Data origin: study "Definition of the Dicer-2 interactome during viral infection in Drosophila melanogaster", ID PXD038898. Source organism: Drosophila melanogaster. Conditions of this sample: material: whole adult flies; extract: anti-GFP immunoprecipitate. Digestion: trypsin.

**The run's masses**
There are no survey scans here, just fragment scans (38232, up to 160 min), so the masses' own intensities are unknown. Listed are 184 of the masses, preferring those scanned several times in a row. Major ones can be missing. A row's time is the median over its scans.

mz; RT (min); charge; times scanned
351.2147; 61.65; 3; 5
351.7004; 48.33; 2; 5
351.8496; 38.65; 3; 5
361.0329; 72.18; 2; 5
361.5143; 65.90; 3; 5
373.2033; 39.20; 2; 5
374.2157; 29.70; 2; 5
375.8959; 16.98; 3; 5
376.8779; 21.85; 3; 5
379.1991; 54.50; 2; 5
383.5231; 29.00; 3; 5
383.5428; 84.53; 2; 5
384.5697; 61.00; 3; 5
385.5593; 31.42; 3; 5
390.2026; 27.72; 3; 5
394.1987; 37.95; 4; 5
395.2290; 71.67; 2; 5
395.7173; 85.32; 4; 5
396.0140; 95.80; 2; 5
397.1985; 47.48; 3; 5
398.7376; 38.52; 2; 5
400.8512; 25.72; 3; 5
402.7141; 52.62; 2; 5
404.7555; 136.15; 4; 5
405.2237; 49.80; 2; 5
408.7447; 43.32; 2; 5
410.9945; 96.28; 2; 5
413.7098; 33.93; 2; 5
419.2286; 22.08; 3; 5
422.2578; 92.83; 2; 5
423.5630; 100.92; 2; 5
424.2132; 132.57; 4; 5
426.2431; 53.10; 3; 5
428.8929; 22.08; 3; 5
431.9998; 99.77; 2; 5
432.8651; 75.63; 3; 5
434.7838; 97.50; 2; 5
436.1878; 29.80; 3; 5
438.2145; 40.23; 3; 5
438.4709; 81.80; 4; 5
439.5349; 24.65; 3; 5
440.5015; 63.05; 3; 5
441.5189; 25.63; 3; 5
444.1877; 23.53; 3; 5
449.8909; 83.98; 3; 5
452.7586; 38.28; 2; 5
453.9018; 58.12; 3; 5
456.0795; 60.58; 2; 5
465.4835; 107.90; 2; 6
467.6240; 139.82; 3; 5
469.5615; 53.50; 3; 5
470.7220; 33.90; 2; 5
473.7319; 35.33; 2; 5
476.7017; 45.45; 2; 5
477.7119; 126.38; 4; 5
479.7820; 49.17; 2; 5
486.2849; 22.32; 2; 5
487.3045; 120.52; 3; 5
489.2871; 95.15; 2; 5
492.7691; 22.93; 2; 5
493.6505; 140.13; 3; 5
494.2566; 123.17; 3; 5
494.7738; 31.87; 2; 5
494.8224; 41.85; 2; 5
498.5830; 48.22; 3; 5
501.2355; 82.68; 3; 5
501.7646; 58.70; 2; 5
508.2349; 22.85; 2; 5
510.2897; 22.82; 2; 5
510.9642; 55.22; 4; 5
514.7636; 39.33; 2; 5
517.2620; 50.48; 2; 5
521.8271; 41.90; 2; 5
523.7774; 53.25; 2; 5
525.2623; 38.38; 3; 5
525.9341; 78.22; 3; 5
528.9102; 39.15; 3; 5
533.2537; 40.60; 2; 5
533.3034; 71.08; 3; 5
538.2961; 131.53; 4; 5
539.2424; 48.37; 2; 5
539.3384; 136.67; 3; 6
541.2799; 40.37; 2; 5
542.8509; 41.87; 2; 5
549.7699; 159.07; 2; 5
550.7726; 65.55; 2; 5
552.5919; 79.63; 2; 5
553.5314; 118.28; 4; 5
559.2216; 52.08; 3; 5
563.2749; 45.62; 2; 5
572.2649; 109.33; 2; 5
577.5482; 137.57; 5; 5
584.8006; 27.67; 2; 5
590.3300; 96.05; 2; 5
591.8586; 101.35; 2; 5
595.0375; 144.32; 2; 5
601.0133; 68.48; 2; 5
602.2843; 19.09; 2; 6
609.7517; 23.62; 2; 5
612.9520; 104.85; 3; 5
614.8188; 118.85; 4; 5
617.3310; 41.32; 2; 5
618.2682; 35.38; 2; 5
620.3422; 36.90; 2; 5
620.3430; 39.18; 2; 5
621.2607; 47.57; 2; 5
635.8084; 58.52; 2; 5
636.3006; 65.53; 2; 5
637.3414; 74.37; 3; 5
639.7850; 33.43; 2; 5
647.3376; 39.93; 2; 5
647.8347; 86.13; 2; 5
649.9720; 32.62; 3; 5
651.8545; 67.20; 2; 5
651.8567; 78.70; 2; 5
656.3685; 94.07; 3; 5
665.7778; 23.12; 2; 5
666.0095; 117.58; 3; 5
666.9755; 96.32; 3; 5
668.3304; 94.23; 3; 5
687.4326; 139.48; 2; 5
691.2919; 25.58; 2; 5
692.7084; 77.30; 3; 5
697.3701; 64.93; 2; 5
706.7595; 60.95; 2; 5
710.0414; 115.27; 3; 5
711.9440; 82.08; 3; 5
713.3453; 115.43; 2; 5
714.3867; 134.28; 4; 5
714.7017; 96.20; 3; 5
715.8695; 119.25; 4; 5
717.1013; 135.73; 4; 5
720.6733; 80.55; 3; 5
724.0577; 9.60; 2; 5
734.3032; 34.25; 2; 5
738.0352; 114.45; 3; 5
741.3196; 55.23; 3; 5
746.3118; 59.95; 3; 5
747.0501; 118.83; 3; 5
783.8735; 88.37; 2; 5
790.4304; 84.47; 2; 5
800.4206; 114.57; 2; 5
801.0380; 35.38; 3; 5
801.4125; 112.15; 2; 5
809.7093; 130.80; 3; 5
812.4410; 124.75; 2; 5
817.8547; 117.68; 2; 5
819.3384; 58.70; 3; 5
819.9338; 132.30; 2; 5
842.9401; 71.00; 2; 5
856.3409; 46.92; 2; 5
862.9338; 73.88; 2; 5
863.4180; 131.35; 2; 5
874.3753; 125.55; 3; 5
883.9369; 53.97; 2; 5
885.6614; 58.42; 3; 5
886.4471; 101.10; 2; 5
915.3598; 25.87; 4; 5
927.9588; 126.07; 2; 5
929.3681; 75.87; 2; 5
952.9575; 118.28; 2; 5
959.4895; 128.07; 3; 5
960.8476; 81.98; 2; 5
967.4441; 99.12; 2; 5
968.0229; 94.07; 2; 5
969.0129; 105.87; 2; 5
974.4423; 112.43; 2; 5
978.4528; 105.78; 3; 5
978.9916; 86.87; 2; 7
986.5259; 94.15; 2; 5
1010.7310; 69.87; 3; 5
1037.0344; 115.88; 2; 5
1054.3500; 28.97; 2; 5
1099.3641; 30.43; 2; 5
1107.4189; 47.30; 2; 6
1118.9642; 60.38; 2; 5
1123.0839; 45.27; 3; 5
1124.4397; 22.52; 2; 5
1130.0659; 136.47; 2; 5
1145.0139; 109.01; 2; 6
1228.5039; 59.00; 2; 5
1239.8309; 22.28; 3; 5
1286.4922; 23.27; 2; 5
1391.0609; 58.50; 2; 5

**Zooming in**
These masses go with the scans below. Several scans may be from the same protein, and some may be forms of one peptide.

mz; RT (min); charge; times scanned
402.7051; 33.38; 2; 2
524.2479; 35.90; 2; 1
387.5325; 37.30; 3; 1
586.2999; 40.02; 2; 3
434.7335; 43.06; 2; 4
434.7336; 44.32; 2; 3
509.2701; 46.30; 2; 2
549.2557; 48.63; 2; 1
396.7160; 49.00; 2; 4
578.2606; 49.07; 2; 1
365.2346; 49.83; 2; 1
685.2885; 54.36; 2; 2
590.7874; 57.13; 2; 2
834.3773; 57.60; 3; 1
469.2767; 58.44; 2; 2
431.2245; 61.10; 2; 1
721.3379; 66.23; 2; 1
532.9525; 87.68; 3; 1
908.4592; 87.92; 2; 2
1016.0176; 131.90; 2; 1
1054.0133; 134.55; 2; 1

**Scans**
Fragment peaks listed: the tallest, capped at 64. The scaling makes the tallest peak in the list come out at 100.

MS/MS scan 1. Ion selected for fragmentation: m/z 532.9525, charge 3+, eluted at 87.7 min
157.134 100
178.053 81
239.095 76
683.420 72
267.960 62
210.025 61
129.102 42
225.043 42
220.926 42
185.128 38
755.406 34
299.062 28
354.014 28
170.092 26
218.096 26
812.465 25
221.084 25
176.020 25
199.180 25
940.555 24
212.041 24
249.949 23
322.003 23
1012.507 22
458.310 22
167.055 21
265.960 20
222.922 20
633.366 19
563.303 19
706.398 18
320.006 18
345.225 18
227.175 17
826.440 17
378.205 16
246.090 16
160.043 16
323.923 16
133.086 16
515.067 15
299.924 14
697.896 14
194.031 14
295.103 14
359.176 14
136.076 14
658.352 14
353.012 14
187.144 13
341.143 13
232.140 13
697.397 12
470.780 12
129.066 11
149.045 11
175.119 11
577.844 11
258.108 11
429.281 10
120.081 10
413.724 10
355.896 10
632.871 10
Peptide: NMLIIADAPPEKER
Match confidence: highly likely, 90%
Annotated peaks: {"175.119": "y1", "218.096": "a2", "246.090": "b2", "359.176": "b3", "378.205": "y6++", "413.724": "y7++", "563.303": "y10++", "658.352": "y5", "755.406": "y6", "826.440": "y7", "1012.507": "y9"}
Likely interfering peptide: AIEQTIKEPQLIGR, charge 3, m/z 532.64; its peaks: b2 185.128, y2 232.140, y3 345.225, y4 458.310, y6 683.420, y7 812.465, y8 940.555

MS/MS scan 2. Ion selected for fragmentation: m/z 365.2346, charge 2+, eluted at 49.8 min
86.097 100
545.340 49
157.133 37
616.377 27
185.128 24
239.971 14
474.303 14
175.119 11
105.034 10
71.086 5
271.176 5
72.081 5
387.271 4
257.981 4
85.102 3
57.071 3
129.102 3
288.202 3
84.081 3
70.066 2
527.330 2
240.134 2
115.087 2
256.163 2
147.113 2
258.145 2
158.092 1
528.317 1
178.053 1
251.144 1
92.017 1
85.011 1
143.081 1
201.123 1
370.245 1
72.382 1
Peptide: LAASVLR
Match confidence: almost certain, 99%
Annotated peaks: {"72.081": "imm V", "86.097": "imm L/I", "115.087": "internal-AA-CO", "143.081": "internal-AA", "157.133": "a2", "158.092": "y1-NH3", "175.119": "y1", "185.128": "b2", "240.134": "internal-ASV-H2O", "256.163": "b3", "258.145": "internal-ASV", "271.176": "y2-NH3", "288.202": "y2", "370.245": "y3-NH3", "387.271": "y3", "474.303": "y4", "527.330": "y5-H2O", "528.317": "y5-NH3", "545.340": "y5", "616.377": "y6"}

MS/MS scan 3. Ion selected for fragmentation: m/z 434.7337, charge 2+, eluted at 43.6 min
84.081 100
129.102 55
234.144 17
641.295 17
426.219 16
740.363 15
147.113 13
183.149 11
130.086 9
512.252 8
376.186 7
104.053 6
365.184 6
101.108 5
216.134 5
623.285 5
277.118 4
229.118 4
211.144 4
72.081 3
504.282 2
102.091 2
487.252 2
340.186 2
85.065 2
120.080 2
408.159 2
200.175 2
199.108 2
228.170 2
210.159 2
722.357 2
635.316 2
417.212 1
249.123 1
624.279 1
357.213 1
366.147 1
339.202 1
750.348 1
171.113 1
Peptide: DLKFMSK
Match confidence: almost certain, 99%
Annotated peaks: {"84.081": "imm K-NH3", "101.108": "imm K", "104.053": "imm M", "120.080": "imm F", "129.102": "y1-H2O", "130.086": "y1-NH3", "147.113": "y1", "216.134": "y2-H2O", "229.118": "b2", "234.144": "y2", "339.202": "b3-H2O", "340.186": "b3-NH3", "357.213": "b3", "365.184": "y3", "366.147": "internal-FMS", "426.219": "precursor-NH3++", "487.252": "b4-NH3", "504.282": "b4", "512.252": "y4", "635.316": "b5", "722.357": "b6"}

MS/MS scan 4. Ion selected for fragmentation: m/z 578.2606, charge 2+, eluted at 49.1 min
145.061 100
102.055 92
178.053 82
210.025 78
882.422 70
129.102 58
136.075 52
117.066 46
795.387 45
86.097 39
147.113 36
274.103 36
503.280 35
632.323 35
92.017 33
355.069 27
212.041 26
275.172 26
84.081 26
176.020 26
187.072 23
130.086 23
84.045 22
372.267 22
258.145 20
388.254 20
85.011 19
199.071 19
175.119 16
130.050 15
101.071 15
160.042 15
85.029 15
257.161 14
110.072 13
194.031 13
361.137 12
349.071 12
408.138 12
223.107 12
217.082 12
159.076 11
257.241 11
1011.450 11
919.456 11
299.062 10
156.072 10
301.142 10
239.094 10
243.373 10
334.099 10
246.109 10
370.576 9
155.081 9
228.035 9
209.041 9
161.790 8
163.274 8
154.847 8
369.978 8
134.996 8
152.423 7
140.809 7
Peptide: SGESYEDLQK
Match confidence: almost certain, 99%
Annotated peaks: {"84.045": "imm E-H2O", "84.081": "imm K-NH3", "86.097": "imm L/I", "101.071": "imm Q", "102.055": "imm E", "117.066": "a2", "129.102": "y1-H2O", "130.086": "y1-NH3", "136.075": "imm Y", "145.061": "b2", "147.113": "y1", "159.076": "internal-GE-CO", "187.072": "internal-GE", "199.071": "internal-ES-H2O", "217.082": "internal-ES", "246.109": "a3", "257.161": "y2-H2O", "258.145": "y2-NH3", "274.103": "b3", "275.172": "y2", "361.137": "b4", "388.254": "y3", "408.138": "internal-YED", "503.280": "y4", "632.323": "y5", "795.387": "y6", "882.422": "y7", "1011.450": "y8"}

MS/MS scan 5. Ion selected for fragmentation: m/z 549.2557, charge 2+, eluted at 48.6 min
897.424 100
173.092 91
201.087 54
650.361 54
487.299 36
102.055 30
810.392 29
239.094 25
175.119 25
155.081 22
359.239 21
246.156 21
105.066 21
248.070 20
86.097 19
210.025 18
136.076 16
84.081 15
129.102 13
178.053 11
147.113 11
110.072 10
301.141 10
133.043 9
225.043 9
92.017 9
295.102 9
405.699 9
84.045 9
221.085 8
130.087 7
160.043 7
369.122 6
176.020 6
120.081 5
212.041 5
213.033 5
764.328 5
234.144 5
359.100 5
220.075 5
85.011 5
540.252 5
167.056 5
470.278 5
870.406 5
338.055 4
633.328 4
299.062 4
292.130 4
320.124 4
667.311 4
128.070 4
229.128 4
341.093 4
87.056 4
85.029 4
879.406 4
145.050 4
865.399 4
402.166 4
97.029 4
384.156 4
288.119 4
Peptide: AESC[Carbamidomethyl]YQLAR
Match confidence: almost certain, 99%
Annotated peaks: {"84.045": "imm E-H2O", "86.097": "imm L/I", "102.055": "imm E", "133.043": "imm C(cam)", "136.076": "imm Y", "173.092": "a2", "175.119": "y1", "201.087": "b2", "220.075": "internal-SC[Carbamidomethyl]-CO", "229.128": "y2-NH3", "246.156": "y2", "248.070": "internal-SC[Carbamidomethyl]", "288.119": "b3", "292.130": "internal-YQ", "359.239": "y3", "405.699": "y6++", "487.299": "y4", "540.252": "precursor-H2O++", "650.361": "y5", "810.392": "y6", "879.406": "y7-H2O", "897.424": "y7"}

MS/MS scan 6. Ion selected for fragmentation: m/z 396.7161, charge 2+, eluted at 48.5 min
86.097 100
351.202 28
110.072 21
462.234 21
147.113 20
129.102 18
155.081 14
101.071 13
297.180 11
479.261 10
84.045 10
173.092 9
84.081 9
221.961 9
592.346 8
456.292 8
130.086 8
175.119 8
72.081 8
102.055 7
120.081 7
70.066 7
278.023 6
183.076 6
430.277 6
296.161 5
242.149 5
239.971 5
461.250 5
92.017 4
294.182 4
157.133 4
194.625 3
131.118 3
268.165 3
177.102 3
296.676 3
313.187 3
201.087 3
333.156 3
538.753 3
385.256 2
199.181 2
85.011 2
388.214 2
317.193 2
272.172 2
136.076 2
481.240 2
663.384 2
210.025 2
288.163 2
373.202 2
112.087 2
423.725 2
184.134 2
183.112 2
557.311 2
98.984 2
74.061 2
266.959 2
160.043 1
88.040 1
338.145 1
Peptide: EALQGFK
Match confidence: almost certain, 99%
Annotated peaks: {"84.045": "imm E-H2O", "84.081": "imm K-NH3", "86.097": "imm L/I", "101.071": "imm Q", "102.055": "a1", "120.081": "imm F", "129.102": "y1-H2O", "130.086": "y1-NH3", "147.113": "y1", "173.092": "a2", "183.076": "b2-H2O", "201.087": "b2", "242.149": "internal-LQ", "288.163": "y5-NH3++", "294.182": "y2", "296.161": "b3-H2O", "296.676": "y5++", "313.187": "internal-ALQ", "333.156": "internal-QGF", "351.202": "y3", "461.250": "y4-H2O", "462.234": "y4-NH3", "479.261": "y4", "481.240": "b5-H2O", "592.346": "y5", "663.384": "y6"}

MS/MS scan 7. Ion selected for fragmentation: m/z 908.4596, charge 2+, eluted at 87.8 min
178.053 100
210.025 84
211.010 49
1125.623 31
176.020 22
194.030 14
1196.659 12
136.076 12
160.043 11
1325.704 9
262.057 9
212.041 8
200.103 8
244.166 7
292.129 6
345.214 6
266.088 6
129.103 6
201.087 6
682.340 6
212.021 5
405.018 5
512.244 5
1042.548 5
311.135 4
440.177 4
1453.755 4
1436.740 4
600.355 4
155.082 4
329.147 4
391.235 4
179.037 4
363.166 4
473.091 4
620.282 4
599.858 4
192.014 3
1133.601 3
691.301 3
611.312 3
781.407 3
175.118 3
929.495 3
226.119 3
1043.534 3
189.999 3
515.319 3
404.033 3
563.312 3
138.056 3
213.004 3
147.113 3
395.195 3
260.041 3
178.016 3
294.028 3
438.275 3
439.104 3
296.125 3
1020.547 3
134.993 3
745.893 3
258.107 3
Peptide: GAAYQEAPVDAEVAVTPK
Match confidence: almost certain, 99%
Annotated peaks: {"129.103": "y1-H2O", "136.076": "imm Y", "147.113": "y1", "200.103": "b3", "244.166": "y2", "345.214": "y3", "363.166": "b4", "515.319": "y5", "563.312": "y11++", "691.301": "b7", "929.495": "y9", "1125.623": "y11", "1196.659": "y12", "1325.704": "y13", "1436.740": "y14-NH3", "1453.755": "y14"}

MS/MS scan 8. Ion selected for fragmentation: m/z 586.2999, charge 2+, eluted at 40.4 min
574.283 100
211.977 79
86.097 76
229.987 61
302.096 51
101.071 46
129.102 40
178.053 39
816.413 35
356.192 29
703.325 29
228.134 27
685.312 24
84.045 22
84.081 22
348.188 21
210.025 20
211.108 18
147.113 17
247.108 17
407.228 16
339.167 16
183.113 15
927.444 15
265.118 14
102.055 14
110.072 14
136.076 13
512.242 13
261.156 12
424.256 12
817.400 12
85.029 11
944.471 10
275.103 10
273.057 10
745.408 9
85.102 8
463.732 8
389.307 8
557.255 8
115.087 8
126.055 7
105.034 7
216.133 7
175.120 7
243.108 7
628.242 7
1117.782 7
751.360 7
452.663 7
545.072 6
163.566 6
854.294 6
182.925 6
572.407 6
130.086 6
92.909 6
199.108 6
Peptide: LNQLEPESNK
Match confidence: almost certain, 99%
Annotated peaks: {"84.045": "imm E-H2O", "84.081": "imm K-NH3", "86.097": "imm L/I", "101.071": "imm Q", "102.055": "imm E", "129.102": "y1-H2O", "130.086": "y1-NH3", "147.113": "y1", "211.108": "b2-NH3", "228.134": "b2", "261.156": "y2", "339.167": "b3-NH3", "348.188": "y3", "356.192": "b3", "463.732": "y8-H2O++", "557.255": "y5-NH3", "574.283": "y5", "685.312": "y6-H2O", "703.325": "y6", "816.413": "y7", "927.444": "y8-NH3", "944.471": "y8"}

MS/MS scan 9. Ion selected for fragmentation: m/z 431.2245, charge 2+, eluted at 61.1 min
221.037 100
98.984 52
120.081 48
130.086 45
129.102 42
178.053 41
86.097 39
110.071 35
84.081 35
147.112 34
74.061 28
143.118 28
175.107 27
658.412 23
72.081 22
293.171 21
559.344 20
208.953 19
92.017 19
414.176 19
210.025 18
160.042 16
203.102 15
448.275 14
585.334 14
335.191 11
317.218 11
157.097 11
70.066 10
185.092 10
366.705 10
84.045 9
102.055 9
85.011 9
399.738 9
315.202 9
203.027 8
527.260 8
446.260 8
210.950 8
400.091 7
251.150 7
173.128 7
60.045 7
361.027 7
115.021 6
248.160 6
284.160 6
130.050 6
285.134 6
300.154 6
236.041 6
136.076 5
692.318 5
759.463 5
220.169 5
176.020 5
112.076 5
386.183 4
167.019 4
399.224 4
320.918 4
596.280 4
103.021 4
Peptide: [Acetyl]-SFHLSTK
Match confidence: highly likely, 90%
Annotated peaks: {"60.045": "imm S", "74.061": "imm T", "84.081": "imm K-NH3", "86.097": "imm L/I", "102.055": "a1", "110.071": "imm H", "120.081": "imm F", "129.102": "y1-H2O", "130.050": "b1", "130.086": "y1-NH3", "147.112": "y1", "248.160": "y2", "293.171": "y5++", "335.191": "y3", "366.705": "y6++", "386.183": "a3", "414.176": "b3", "448.275": "y4", "527.260": "b4", "585.334": "y5", "596.280": "b5-H2O"}

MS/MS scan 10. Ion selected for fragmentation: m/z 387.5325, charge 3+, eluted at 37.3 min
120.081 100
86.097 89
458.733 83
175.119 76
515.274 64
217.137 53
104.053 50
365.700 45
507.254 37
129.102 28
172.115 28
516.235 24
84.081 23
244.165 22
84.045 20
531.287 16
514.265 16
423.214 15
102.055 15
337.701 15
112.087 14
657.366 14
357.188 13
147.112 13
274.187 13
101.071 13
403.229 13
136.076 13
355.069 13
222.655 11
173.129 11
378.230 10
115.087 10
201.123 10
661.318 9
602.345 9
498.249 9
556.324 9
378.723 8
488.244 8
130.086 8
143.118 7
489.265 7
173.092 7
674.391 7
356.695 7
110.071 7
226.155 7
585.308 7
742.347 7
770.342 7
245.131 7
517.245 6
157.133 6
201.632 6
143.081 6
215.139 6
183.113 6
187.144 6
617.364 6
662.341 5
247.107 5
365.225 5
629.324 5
Peptide: MLADQAEARR
Match confidence: almost certain, 99%
Annotated peaks: {"84.045": "imm E-H2O", "86.097": "imm L/I", "101.071": "imm Q", "102.055": "imm E", "104.053": "imm M", "112.087": "imm R-NH3", "175.119": "y1", "201.632": "y3++", "217.137": "a2", "245.131": "b2", "356.695": "y6-H2O++", "357.188": "y6-NH3++", "365.700": "y6++", "423.214": "y7++", "458.733": "y8++", "515.274": "y9++", "585.308": "y5-NH3"}

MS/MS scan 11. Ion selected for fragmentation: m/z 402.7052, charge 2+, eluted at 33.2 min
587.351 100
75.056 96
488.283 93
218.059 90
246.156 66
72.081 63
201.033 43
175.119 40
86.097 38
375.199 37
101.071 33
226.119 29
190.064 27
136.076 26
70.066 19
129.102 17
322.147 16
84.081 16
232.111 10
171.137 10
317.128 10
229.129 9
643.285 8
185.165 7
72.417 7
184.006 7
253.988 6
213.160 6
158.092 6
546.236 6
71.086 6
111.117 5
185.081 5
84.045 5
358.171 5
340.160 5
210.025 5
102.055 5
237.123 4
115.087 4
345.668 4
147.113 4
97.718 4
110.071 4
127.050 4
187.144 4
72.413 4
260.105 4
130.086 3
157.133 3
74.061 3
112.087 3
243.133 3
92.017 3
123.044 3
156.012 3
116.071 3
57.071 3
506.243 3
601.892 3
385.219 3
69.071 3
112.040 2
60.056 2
Peptide: GC[Carbamidomethyl]VIEAR
Match confidence: almost certain, 99%
Annotated peaks: {"72.081": "imm V", "84.045": "imm E-H2O", "86.097": "imm L/I", "102.055": "imm E", "112.087": "imm R-NH3", "158.092": "y1-NH3", "175.119": "y1", "185.165": "internal-VI-CO", "190.064": "a2", "213.160": "internal-VI", "218.059": "b2", "229.129": "y2-NH3", "232.111": "internal-C[Carbamidomethyl]V-CO", "243.133": "internal-IE", "246.156": "y2", "260.105": "internal-C[Carbamidomethyl]V", "317.128": "b3", "358.171": "y3-NH3", "375.199": "y3", "488.283": "y4", "587.351": "y5"}

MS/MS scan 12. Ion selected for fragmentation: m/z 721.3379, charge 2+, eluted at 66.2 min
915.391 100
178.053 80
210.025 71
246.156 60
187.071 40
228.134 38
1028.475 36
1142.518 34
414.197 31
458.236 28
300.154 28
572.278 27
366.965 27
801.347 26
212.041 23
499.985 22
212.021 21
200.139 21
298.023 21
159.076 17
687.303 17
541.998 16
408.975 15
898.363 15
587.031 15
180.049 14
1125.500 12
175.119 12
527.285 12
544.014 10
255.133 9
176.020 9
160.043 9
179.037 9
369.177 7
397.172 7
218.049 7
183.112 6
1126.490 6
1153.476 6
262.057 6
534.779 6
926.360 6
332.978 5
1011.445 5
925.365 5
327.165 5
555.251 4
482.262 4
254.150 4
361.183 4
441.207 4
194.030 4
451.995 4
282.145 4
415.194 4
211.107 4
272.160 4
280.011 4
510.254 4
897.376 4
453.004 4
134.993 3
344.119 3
Peptide: DALNINNDNPDAR
Match confidence: almost certain, 99%
Annotated peaks: {"159.076": "a2", "175.119": "y1", "187.071": "b2", "200.139": "internal-LN-CO", "228.134": "internal-LN", "246.156": "y2", "272.160": "a3", "282.145": "b3-H2O", "300.154": "b3", "344.119": "internal-NND", "361.183": "y3", "397.172": "b4-NH3", "414.197": "b4", "441.207": "y4-NH3", "458.236": "y4", "510.254": "b5-NH3", "527.285": "b5", "555.251": "y5-NH3", "572.278": "y5", "687.303": "y6", "801.347": "y7", "897.376": "y8-H2O", "898.363": "y8-NH3", "915.391": "y8", "1011.445": "y9-NH3", "1028.475": "y9", "1125.500": "y10-NH3", "1142.518": "y10"}

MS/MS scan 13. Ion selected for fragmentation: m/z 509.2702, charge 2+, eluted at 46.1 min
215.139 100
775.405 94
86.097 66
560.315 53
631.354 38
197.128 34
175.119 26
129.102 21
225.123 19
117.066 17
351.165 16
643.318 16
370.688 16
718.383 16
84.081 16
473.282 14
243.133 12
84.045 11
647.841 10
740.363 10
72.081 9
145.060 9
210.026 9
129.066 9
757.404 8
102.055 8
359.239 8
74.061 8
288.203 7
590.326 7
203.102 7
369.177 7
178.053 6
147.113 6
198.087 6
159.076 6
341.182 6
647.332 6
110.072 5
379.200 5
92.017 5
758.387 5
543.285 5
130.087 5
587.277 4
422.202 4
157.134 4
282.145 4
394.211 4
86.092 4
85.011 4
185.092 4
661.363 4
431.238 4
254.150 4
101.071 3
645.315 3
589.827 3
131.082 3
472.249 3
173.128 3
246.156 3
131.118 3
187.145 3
Peptide: EIGSASNALR
Match confidence: almost certain, 99%
Annotated peaks: {"84.045": "imm E-H2O", "86.097": "imm L/I", "102.055": "a1", "117.066": "internal-GS-CO", "131.082": "internal-SA-CO", "145.060": "internal-GS", "159.076": "internal-SA", "175.119": "y1", "215.139": "a2", "225.123": "b2-H2O", "243.133": "b2", "282.145": "b3-H2O", "288.203": "y2", "359.239": "y3", "369.177": "b4-H2O", "379.200": "y8-H2O++", "473.282": "y4", "543.285": "y5-NH3", "560.315": "y5", "631.354": "y6", "718.383": "y7", "775.405": "y8"}

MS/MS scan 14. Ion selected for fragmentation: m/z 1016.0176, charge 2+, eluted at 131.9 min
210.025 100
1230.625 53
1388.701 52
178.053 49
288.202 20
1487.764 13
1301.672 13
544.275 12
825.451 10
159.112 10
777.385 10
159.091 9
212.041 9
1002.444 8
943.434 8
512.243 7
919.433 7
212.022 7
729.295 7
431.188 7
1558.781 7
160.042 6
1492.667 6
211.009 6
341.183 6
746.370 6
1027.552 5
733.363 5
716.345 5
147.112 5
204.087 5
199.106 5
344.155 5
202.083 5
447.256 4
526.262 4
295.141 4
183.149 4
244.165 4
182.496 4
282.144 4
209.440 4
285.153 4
Peptide: ISSANAVSAPLTWC[Carbamidomethyl]IGDLR
Match confidence: highly likely, 90%
Annotated peaks: {"159.091": "imm W", "285.153": "internal-NAV", "288.202": "y2", "341.183": "b4-H2O", "344.155": "internal-SANA", "526.262": "b6-H2O", "544.275": "b6", "716.345": "y6-NH3", "733.363": "y6", "919.433": "y7", "1230.625": "y10", "1301.672": "y11", "1388.701": "y12", "1487.764": "y13", "1558.781": "y14"}

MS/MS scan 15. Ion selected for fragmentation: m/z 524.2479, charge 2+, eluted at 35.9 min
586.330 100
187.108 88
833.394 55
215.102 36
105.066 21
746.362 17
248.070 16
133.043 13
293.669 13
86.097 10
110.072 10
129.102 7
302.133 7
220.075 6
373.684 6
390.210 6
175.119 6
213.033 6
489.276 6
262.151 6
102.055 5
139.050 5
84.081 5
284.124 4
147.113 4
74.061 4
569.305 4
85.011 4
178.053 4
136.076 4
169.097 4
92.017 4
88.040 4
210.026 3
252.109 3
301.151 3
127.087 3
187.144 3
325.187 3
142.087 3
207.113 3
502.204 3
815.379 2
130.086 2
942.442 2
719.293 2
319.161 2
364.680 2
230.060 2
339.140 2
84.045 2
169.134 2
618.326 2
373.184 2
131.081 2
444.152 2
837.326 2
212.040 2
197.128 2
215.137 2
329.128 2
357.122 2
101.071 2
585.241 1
Peptide: DVSC[Carbamidomethyl]PVQSR
Match confidence: almost certain, 99%
Annotated peaks: {"84.045": "imm Q-NH3", "88.040": "a1", "101.071": "imm Q", "133.043": "imm C(cam)", "169.134": "internal-PV-CO", "175.119": "y1", "187.108": "a2", "197.128": "internal-PV", "215.102": "b2", "220.075": "internal-SC[Carbamidomethyl]-CO", "230.060": "internal-SC[Carbamidomethyl]-H2O", "248.070": "internal-SC[Carbamidomethyl]", "262.151": "y2", "284.124": "b3-H2O", "293.669": "y5++", "302.133": "b3", "325.187": "internal-PVQ", "364.680": "y6-H2O++", "373.184": "y3-NH3", "373.684": "y6++", "390.210": "y3", "444.152": "b4-H2O", "489.276": "y4", "569.305": "y5-NH3", "586.330": "y5", "746.362": "y6", "815.379": "y7-H2O", "833.394": "y7"}

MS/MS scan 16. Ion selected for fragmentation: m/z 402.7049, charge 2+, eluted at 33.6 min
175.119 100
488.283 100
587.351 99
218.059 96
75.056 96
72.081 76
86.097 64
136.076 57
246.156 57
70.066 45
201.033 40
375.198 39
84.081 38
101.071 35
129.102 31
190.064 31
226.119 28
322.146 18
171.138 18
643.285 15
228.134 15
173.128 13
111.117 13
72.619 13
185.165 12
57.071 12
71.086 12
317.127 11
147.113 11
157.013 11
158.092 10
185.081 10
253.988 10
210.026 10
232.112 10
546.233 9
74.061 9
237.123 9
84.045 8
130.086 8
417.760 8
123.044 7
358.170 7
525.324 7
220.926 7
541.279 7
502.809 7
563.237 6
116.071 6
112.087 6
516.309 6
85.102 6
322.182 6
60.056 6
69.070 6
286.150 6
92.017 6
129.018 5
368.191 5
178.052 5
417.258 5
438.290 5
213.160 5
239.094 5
The same precursor as scan 11 and at about the same time. Recurring here: scan 11's b2, b3, y1, y2, y3, y4 and y5.
Peptide: GC[Carbamidomethyl]VIEAR
Match confidence: almost certain, 99%
Annotated peaks: {"72.081": "imm V", "84.045": "imm E-H2O", "86.097": "imm L/I", "112.087": "imm R-NH3", "158.092": "y1-NH3", "175.119": "y1", "185.165": "internal-VI-CO", "190.064": "a2", "213.160": "internal-VI", "218.059": "b2", "246.156": "y2", "317.127": "b3", "358.170": "y3-NH3", "375.198": "y3", "488.283": "y4", "587.351": "y5"}

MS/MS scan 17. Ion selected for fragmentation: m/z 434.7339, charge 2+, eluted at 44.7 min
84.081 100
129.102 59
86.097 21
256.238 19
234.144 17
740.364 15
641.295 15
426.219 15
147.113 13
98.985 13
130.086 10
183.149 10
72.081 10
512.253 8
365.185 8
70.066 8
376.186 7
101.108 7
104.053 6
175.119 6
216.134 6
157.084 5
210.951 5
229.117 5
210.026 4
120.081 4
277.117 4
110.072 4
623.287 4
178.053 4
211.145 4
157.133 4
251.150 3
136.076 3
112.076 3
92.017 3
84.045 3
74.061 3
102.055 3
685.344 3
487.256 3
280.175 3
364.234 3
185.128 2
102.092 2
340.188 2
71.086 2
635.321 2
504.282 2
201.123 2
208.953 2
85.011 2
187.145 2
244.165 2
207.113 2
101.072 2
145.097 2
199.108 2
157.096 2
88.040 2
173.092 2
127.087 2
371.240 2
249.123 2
Same precursor as scan 3. The peaks in common include that scan's b2, b4, b5, y1, y2, y3 and y4.
Peptide: DLKFMSK
Match confidence: almost certain, 99%
Annotated peaks: {"84.081": "imm K-NH3", "86.097": "imm L/I", "88.040": "a1", "101.108": "imm K", "104.053": "imm M", "120.081": "imm F", "129.102": "y1-H2O", "130.086": "y1-NH3", "147.113": "y1", "201.123": "a2", "216.134": "y2-H2O", "229.117": "b2", "234.144": "y2", "340.188": "b3-NH3", "365.185": "y3", "426.219": "precursor-NH3++", "487.256": "b4-NH3", "504.282": "b4", "512.253": "y4", "635.321": "b5"}

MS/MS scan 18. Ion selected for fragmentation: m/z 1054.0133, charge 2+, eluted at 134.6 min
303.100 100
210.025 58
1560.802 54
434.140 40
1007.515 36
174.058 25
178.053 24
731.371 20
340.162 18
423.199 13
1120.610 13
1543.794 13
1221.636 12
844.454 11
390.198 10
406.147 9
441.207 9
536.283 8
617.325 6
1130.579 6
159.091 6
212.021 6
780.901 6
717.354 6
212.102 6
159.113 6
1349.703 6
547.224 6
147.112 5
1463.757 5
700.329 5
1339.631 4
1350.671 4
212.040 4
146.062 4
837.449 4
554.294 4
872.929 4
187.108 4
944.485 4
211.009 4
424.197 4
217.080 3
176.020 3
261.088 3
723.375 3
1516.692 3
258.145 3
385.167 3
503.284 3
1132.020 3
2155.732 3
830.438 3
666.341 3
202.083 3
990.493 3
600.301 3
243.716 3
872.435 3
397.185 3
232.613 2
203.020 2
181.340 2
Peptide: [Acetyl]-MEMLPNQTIYINNLNEK
Match confidence: almost certain, 99%
Annotated peaks: {"146.062": "a1", "147.112": "y1", "174.058": "b1", "212.102": "internal-PN", "258.145": "y2-H2O", "261.088": "internal-EM", "303.100": "b2", "340.162": "internal-PNQ", "390.198": "y3", "406.147": "a3", "434.140": "b3", "441.207": "internal-PNQT", "503.284": "y4", "547.224": "b4", "554.294": "internal-PNQTI", "600.301": "y5-NH3", "617.325": "y5", "666.341": "y11-H2O++", "717.354": "internal-PNQTIY", "723.375": "y12-H2O++", "731.371": "y6", "780.901": "y13++", "837.449": "y14++", "844.454": "y7", "990.493": "y8-NH3", "1007.515": "y8", "1120.610": "y9", "1221.636": "y10", "1349.703": "y11", "1463.757": "y12", "1543.794": "y13-NH3", "1560.802": "y13"}

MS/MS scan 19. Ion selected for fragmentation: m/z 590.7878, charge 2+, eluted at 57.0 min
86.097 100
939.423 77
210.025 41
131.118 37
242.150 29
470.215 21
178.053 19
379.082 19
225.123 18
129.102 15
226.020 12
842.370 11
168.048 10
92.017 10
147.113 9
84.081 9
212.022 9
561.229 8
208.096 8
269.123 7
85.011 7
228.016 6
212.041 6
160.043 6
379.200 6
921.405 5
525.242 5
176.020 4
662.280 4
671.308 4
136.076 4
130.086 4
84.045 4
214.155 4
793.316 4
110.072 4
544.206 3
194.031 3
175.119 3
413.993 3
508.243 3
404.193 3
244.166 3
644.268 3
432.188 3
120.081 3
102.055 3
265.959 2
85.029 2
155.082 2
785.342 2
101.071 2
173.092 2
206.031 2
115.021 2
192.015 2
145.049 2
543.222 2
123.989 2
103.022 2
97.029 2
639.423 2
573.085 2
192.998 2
Peptide: IQPGNYETMK
Match confidence: almost certain, 99%
Annotated peaks: {"84.045": "imm E-H2O", "84.081": "imm K-NH3", "86.097": "imm L/I", "101.071": "imm Q", "102.055": "imm E", "129.102": "y1-H2O", "130.086": "y1-NH3", "136.076": "imm Y", "147.113": "y1", "155.082": "internal-PG", "214.155": "a2", "225.123": "b2-NH3", "242.150": "b2", "269.123": "internal-PGN", "379.200": "y3", "432.188": "internal-PGNY", "470.215": "y8++", "508.243": "y4", "525.242": "y9-H2O++", "561.229": "internal-PGNYE", "662.280": "internal-PGNYET", "671.308": "y5", "785.342": "y6", "842.370": "y7", "921.405": "y8-H2O", "939.423": "y8"}

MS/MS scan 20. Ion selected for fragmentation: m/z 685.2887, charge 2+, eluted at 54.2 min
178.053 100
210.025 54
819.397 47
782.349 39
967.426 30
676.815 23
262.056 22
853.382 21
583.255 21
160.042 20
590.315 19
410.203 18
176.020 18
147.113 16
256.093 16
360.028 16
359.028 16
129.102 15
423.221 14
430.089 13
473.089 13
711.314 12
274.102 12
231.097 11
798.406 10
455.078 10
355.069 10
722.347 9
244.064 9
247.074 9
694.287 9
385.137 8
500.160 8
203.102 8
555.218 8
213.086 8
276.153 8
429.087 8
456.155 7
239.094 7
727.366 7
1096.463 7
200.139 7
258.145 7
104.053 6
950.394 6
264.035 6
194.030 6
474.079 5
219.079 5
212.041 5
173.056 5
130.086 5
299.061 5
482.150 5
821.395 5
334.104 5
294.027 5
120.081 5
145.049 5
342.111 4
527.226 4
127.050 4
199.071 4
Peptide: GDTENAAQC[Carbamidomethyl]FEK
Match confidence: almost certain, 99%
Annotated peaks: {"120.081": "imm F", "129.102": "y1-H2O", "130.086": "y1-NH3", "147.113": "y1", "173.056": "b2", "256.093": "b3-H2O", "258.145": "y2-H2O", "274.102": "b3", "276.153": "y2", "385.137": "b4-H2O", "423.221": "y3", "500.160": "b5-NH3", "583.255": "y4", "694.287": "y5-NH3", "711.314": "y5", "782.349": "y6", "853.382": "y7", "950.394": "y8-NH3", "967.426": "y8", "1096.463": "y9"}

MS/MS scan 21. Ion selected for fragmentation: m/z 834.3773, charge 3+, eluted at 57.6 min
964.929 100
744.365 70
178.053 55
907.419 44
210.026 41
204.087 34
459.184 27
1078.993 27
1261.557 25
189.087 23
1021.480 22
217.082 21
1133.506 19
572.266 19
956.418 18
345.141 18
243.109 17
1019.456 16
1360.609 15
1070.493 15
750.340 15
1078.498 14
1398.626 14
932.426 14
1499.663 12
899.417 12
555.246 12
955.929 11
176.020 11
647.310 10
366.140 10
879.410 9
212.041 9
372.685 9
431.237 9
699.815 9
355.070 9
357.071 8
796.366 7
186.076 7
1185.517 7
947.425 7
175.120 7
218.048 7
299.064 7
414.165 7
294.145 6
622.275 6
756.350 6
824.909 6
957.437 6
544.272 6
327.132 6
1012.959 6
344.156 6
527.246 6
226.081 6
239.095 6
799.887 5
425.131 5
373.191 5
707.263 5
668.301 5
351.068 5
Peptide: SEQNIN[Deamidated]GGTVTHQNSGMPSEQQR picked at isotope +1
Match confidence: highly likely, 90%
Annotated peaks: {"175.120": "y1", "189.087": "a2", "217.082": "b2", "243.109": "internal-QN", "327.132": "b3-H2O", "345.141": "b3", "372.685": "y6++", "431.237": "y3", "459.184": "b4", "544.272": "a5", "555.246": "b5-NH3", "572.266": "b5", "622.275": "y11-H2O++", "647.310": "y5", "699.815": "y12++", "744.365": "y6", "750.340": "y13++", "907.419": "y17++", "932.426": "y8", "955.929": "y18-H2O++", "956.418": "y18-NH3++", "964.929": "y18++", "1012.959": "y19-NH3++", "1019.456": "y9", "1021.480": "y19++", "1078.498": "y20++", "1078.993": "y20++ isotope", "1133.506": "y10", "1261.557": "y11", "1398.626": "y12", "1499.663": "y13"}

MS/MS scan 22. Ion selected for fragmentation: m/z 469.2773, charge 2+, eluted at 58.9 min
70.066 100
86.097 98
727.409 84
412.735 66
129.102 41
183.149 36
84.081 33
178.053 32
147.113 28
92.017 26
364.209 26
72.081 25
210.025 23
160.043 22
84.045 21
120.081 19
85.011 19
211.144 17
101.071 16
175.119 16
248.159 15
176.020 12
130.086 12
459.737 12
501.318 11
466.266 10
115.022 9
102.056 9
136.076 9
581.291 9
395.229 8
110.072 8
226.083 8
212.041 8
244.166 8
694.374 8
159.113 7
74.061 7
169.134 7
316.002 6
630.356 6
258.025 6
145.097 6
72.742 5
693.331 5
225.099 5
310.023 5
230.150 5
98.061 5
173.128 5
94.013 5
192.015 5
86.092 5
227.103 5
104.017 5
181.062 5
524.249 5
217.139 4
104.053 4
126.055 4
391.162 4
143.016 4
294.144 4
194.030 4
Peptide: LPPEVINR
Match confidence: almost certain, 99%
Annotated peaks: {"70.066": "imm P", "72.081": "imm V", "84.045": "imm E-H2O", "86.097": "imm L/I", "102.056": "imm E", "175.119": "y1", "183.149": "a2", "211.144": "b2", "227.103": "internal-PE", "364.209": "y6++", "412.735": "y7++", "501.318": "y4", "630.356": "y5", "727.409": "y6"}
Likely interfering peptide: QNLDAFTK, charge 2, m/z 468.74; its peaks: y1 147.113, y2 248.159, y3 395.229, y4 466.266, y5 581.291, y6 694.374

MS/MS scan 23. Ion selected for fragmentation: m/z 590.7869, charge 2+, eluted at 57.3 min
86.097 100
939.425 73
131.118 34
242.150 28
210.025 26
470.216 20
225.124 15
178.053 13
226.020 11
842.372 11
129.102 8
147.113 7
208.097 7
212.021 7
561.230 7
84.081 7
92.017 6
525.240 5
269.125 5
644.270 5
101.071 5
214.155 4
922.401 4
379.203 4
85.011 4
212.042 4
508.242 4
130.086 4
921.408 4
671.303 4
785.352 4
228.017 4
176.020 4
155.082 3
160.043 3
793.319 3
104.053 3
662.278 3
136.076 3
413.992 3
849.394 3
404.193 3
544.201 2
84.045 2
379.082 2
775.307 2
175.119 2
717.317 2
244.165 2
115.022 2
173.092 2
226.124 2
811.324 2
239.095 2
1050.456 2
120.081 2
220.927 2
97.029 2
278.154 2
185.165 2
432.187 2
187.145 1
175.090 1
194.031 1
The same precursor as scan 19 and at about the same time. Recurring here: scan 19's y1, y3, y4, y5, y6, y7, y8 and y8++.
Peptide: IQPGNYETMK
Match confidence: almost certain, 99%
Annotated peaks: {"84.045": "imm E-H2O", "84.081": "imm K-NH3", "86.097": "imm L/I", "101.071": "imm Q", "104.053": "imm M", "129.102": "y1-H2O", "130.086": "y1-NH3", "136.076": "imm Y", "147.113": "y1", "155.082": "internal-PG", "214.155": "a2", "225.124": "b2-NH3", "242.150": "b2", "269.125": "internal-PGN", "278.154": "y2", "379.203": "y3", "432.187": "internal-PGNY", "470.216": "y8++", "508.242": "y4", "525.240": "y9-H2O++", "561.230": "internal-PGNYE", "662.278": "internal-PGNYET", "671.303": "y5", "785.352": "y6", "842.372": "y7", "921.408": "y8-H2O", "922.401": "y8-NH3", "939.425": "y8", "1050.456": "y9-NH3"}

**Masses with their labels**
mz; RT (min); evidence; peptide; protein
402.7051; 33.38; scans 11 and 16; GC[Carbamidomethyl]VIEAR; Ctr9
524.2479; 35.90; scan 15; DVSC[Carbamidomethyl]PVQSR; Srp54
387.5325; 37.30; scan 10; MLADQAEARR; RpL19
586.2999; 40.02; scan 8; LNQLEPESNK; Ctr9
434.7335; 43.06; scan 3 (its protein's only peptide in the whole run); DLKFMSK; ACXA (rests on one peptide)
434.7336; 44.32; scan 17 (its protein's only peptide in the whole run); DLKFMSK; ACXA (rests on one peptide)
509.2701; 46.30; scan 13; EIGSASNALR; snf
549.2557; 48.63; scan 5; AESC[Carbamidomethyl]YQLAR; Ctr9
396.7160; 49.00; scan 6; EALQGFK; snf
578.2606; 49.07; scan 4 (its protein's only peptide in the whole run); SGESYEDLQK; CG10912 protein (E1UI88) (rests on one peptide)
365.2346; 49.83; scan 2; LAASVLR; RpL19
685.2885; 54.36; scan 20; GDTENAAQC[Carbamidomethyl]FEK; Ctr9
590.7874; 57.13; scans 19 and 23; IQPGNYETMK; Ctr9
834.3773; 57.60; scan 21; SEQNIN[Deamidated]GGTVTHQNSGMPSEQQR picked at isotope +1; MED4
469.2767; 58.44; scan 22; LPPEVINR; Srp54
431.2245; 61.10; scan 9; [Acetyl]-SFHLSTK; MED4
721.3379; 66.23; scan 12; DALNINNDNPDAR; Ctr9
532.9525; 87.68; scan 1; NMLIIADAPPEKER; Ctr9
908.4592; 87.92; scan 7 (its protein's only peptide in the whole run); GAAYQEAPVDAEVAVTPK; OtopLa (rests on one peptide)
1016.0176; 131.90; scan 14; ISSANAVSAPLTWC[Carbamidomethyl]IGDLR; MED4
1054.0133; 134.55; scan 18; [Acetyl]-MEMLPNQTIYINNLNEK; snf

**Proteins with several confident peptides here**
- Scans 1, 5, 8, 11, 12, 16, 19, 20 and 23: 7 peptides of Ctr9, isoform A (Ctr9, Q7K0X3). These scans cover residues 243-252, 306-314, 355-366, 370-379, 556-568, 661-667 and 887-900 of its 1150 residues.
- Scans 2 and 10: 2 peptides of Large ribosomal subunit protein eL19 (RpL19, P36241). These scans cover residues 10-16 and 154-163 of its 203 residues.
- Scans 6, 13 and 18: 3 peptides of U1 small nuclear ribonucleoprotein A (snf, P43332). These scans cover residues 1-17, 58-67 and 196-202 of its 216 residues.
- Scans 9, 14 and 21: 3 peptides of Mediator of RNA polymerase II transcription subunit 4 (MED4, Q9VS38). These scans cover residues 2-8, 131-149 and 166-188 of its 258 residues.
- Scans 15 and 22: 2 peptides of Splicing factor SRp54 (Srp54, O61646). These scans cover residues 45-53 and 115-122 of its 513 residues.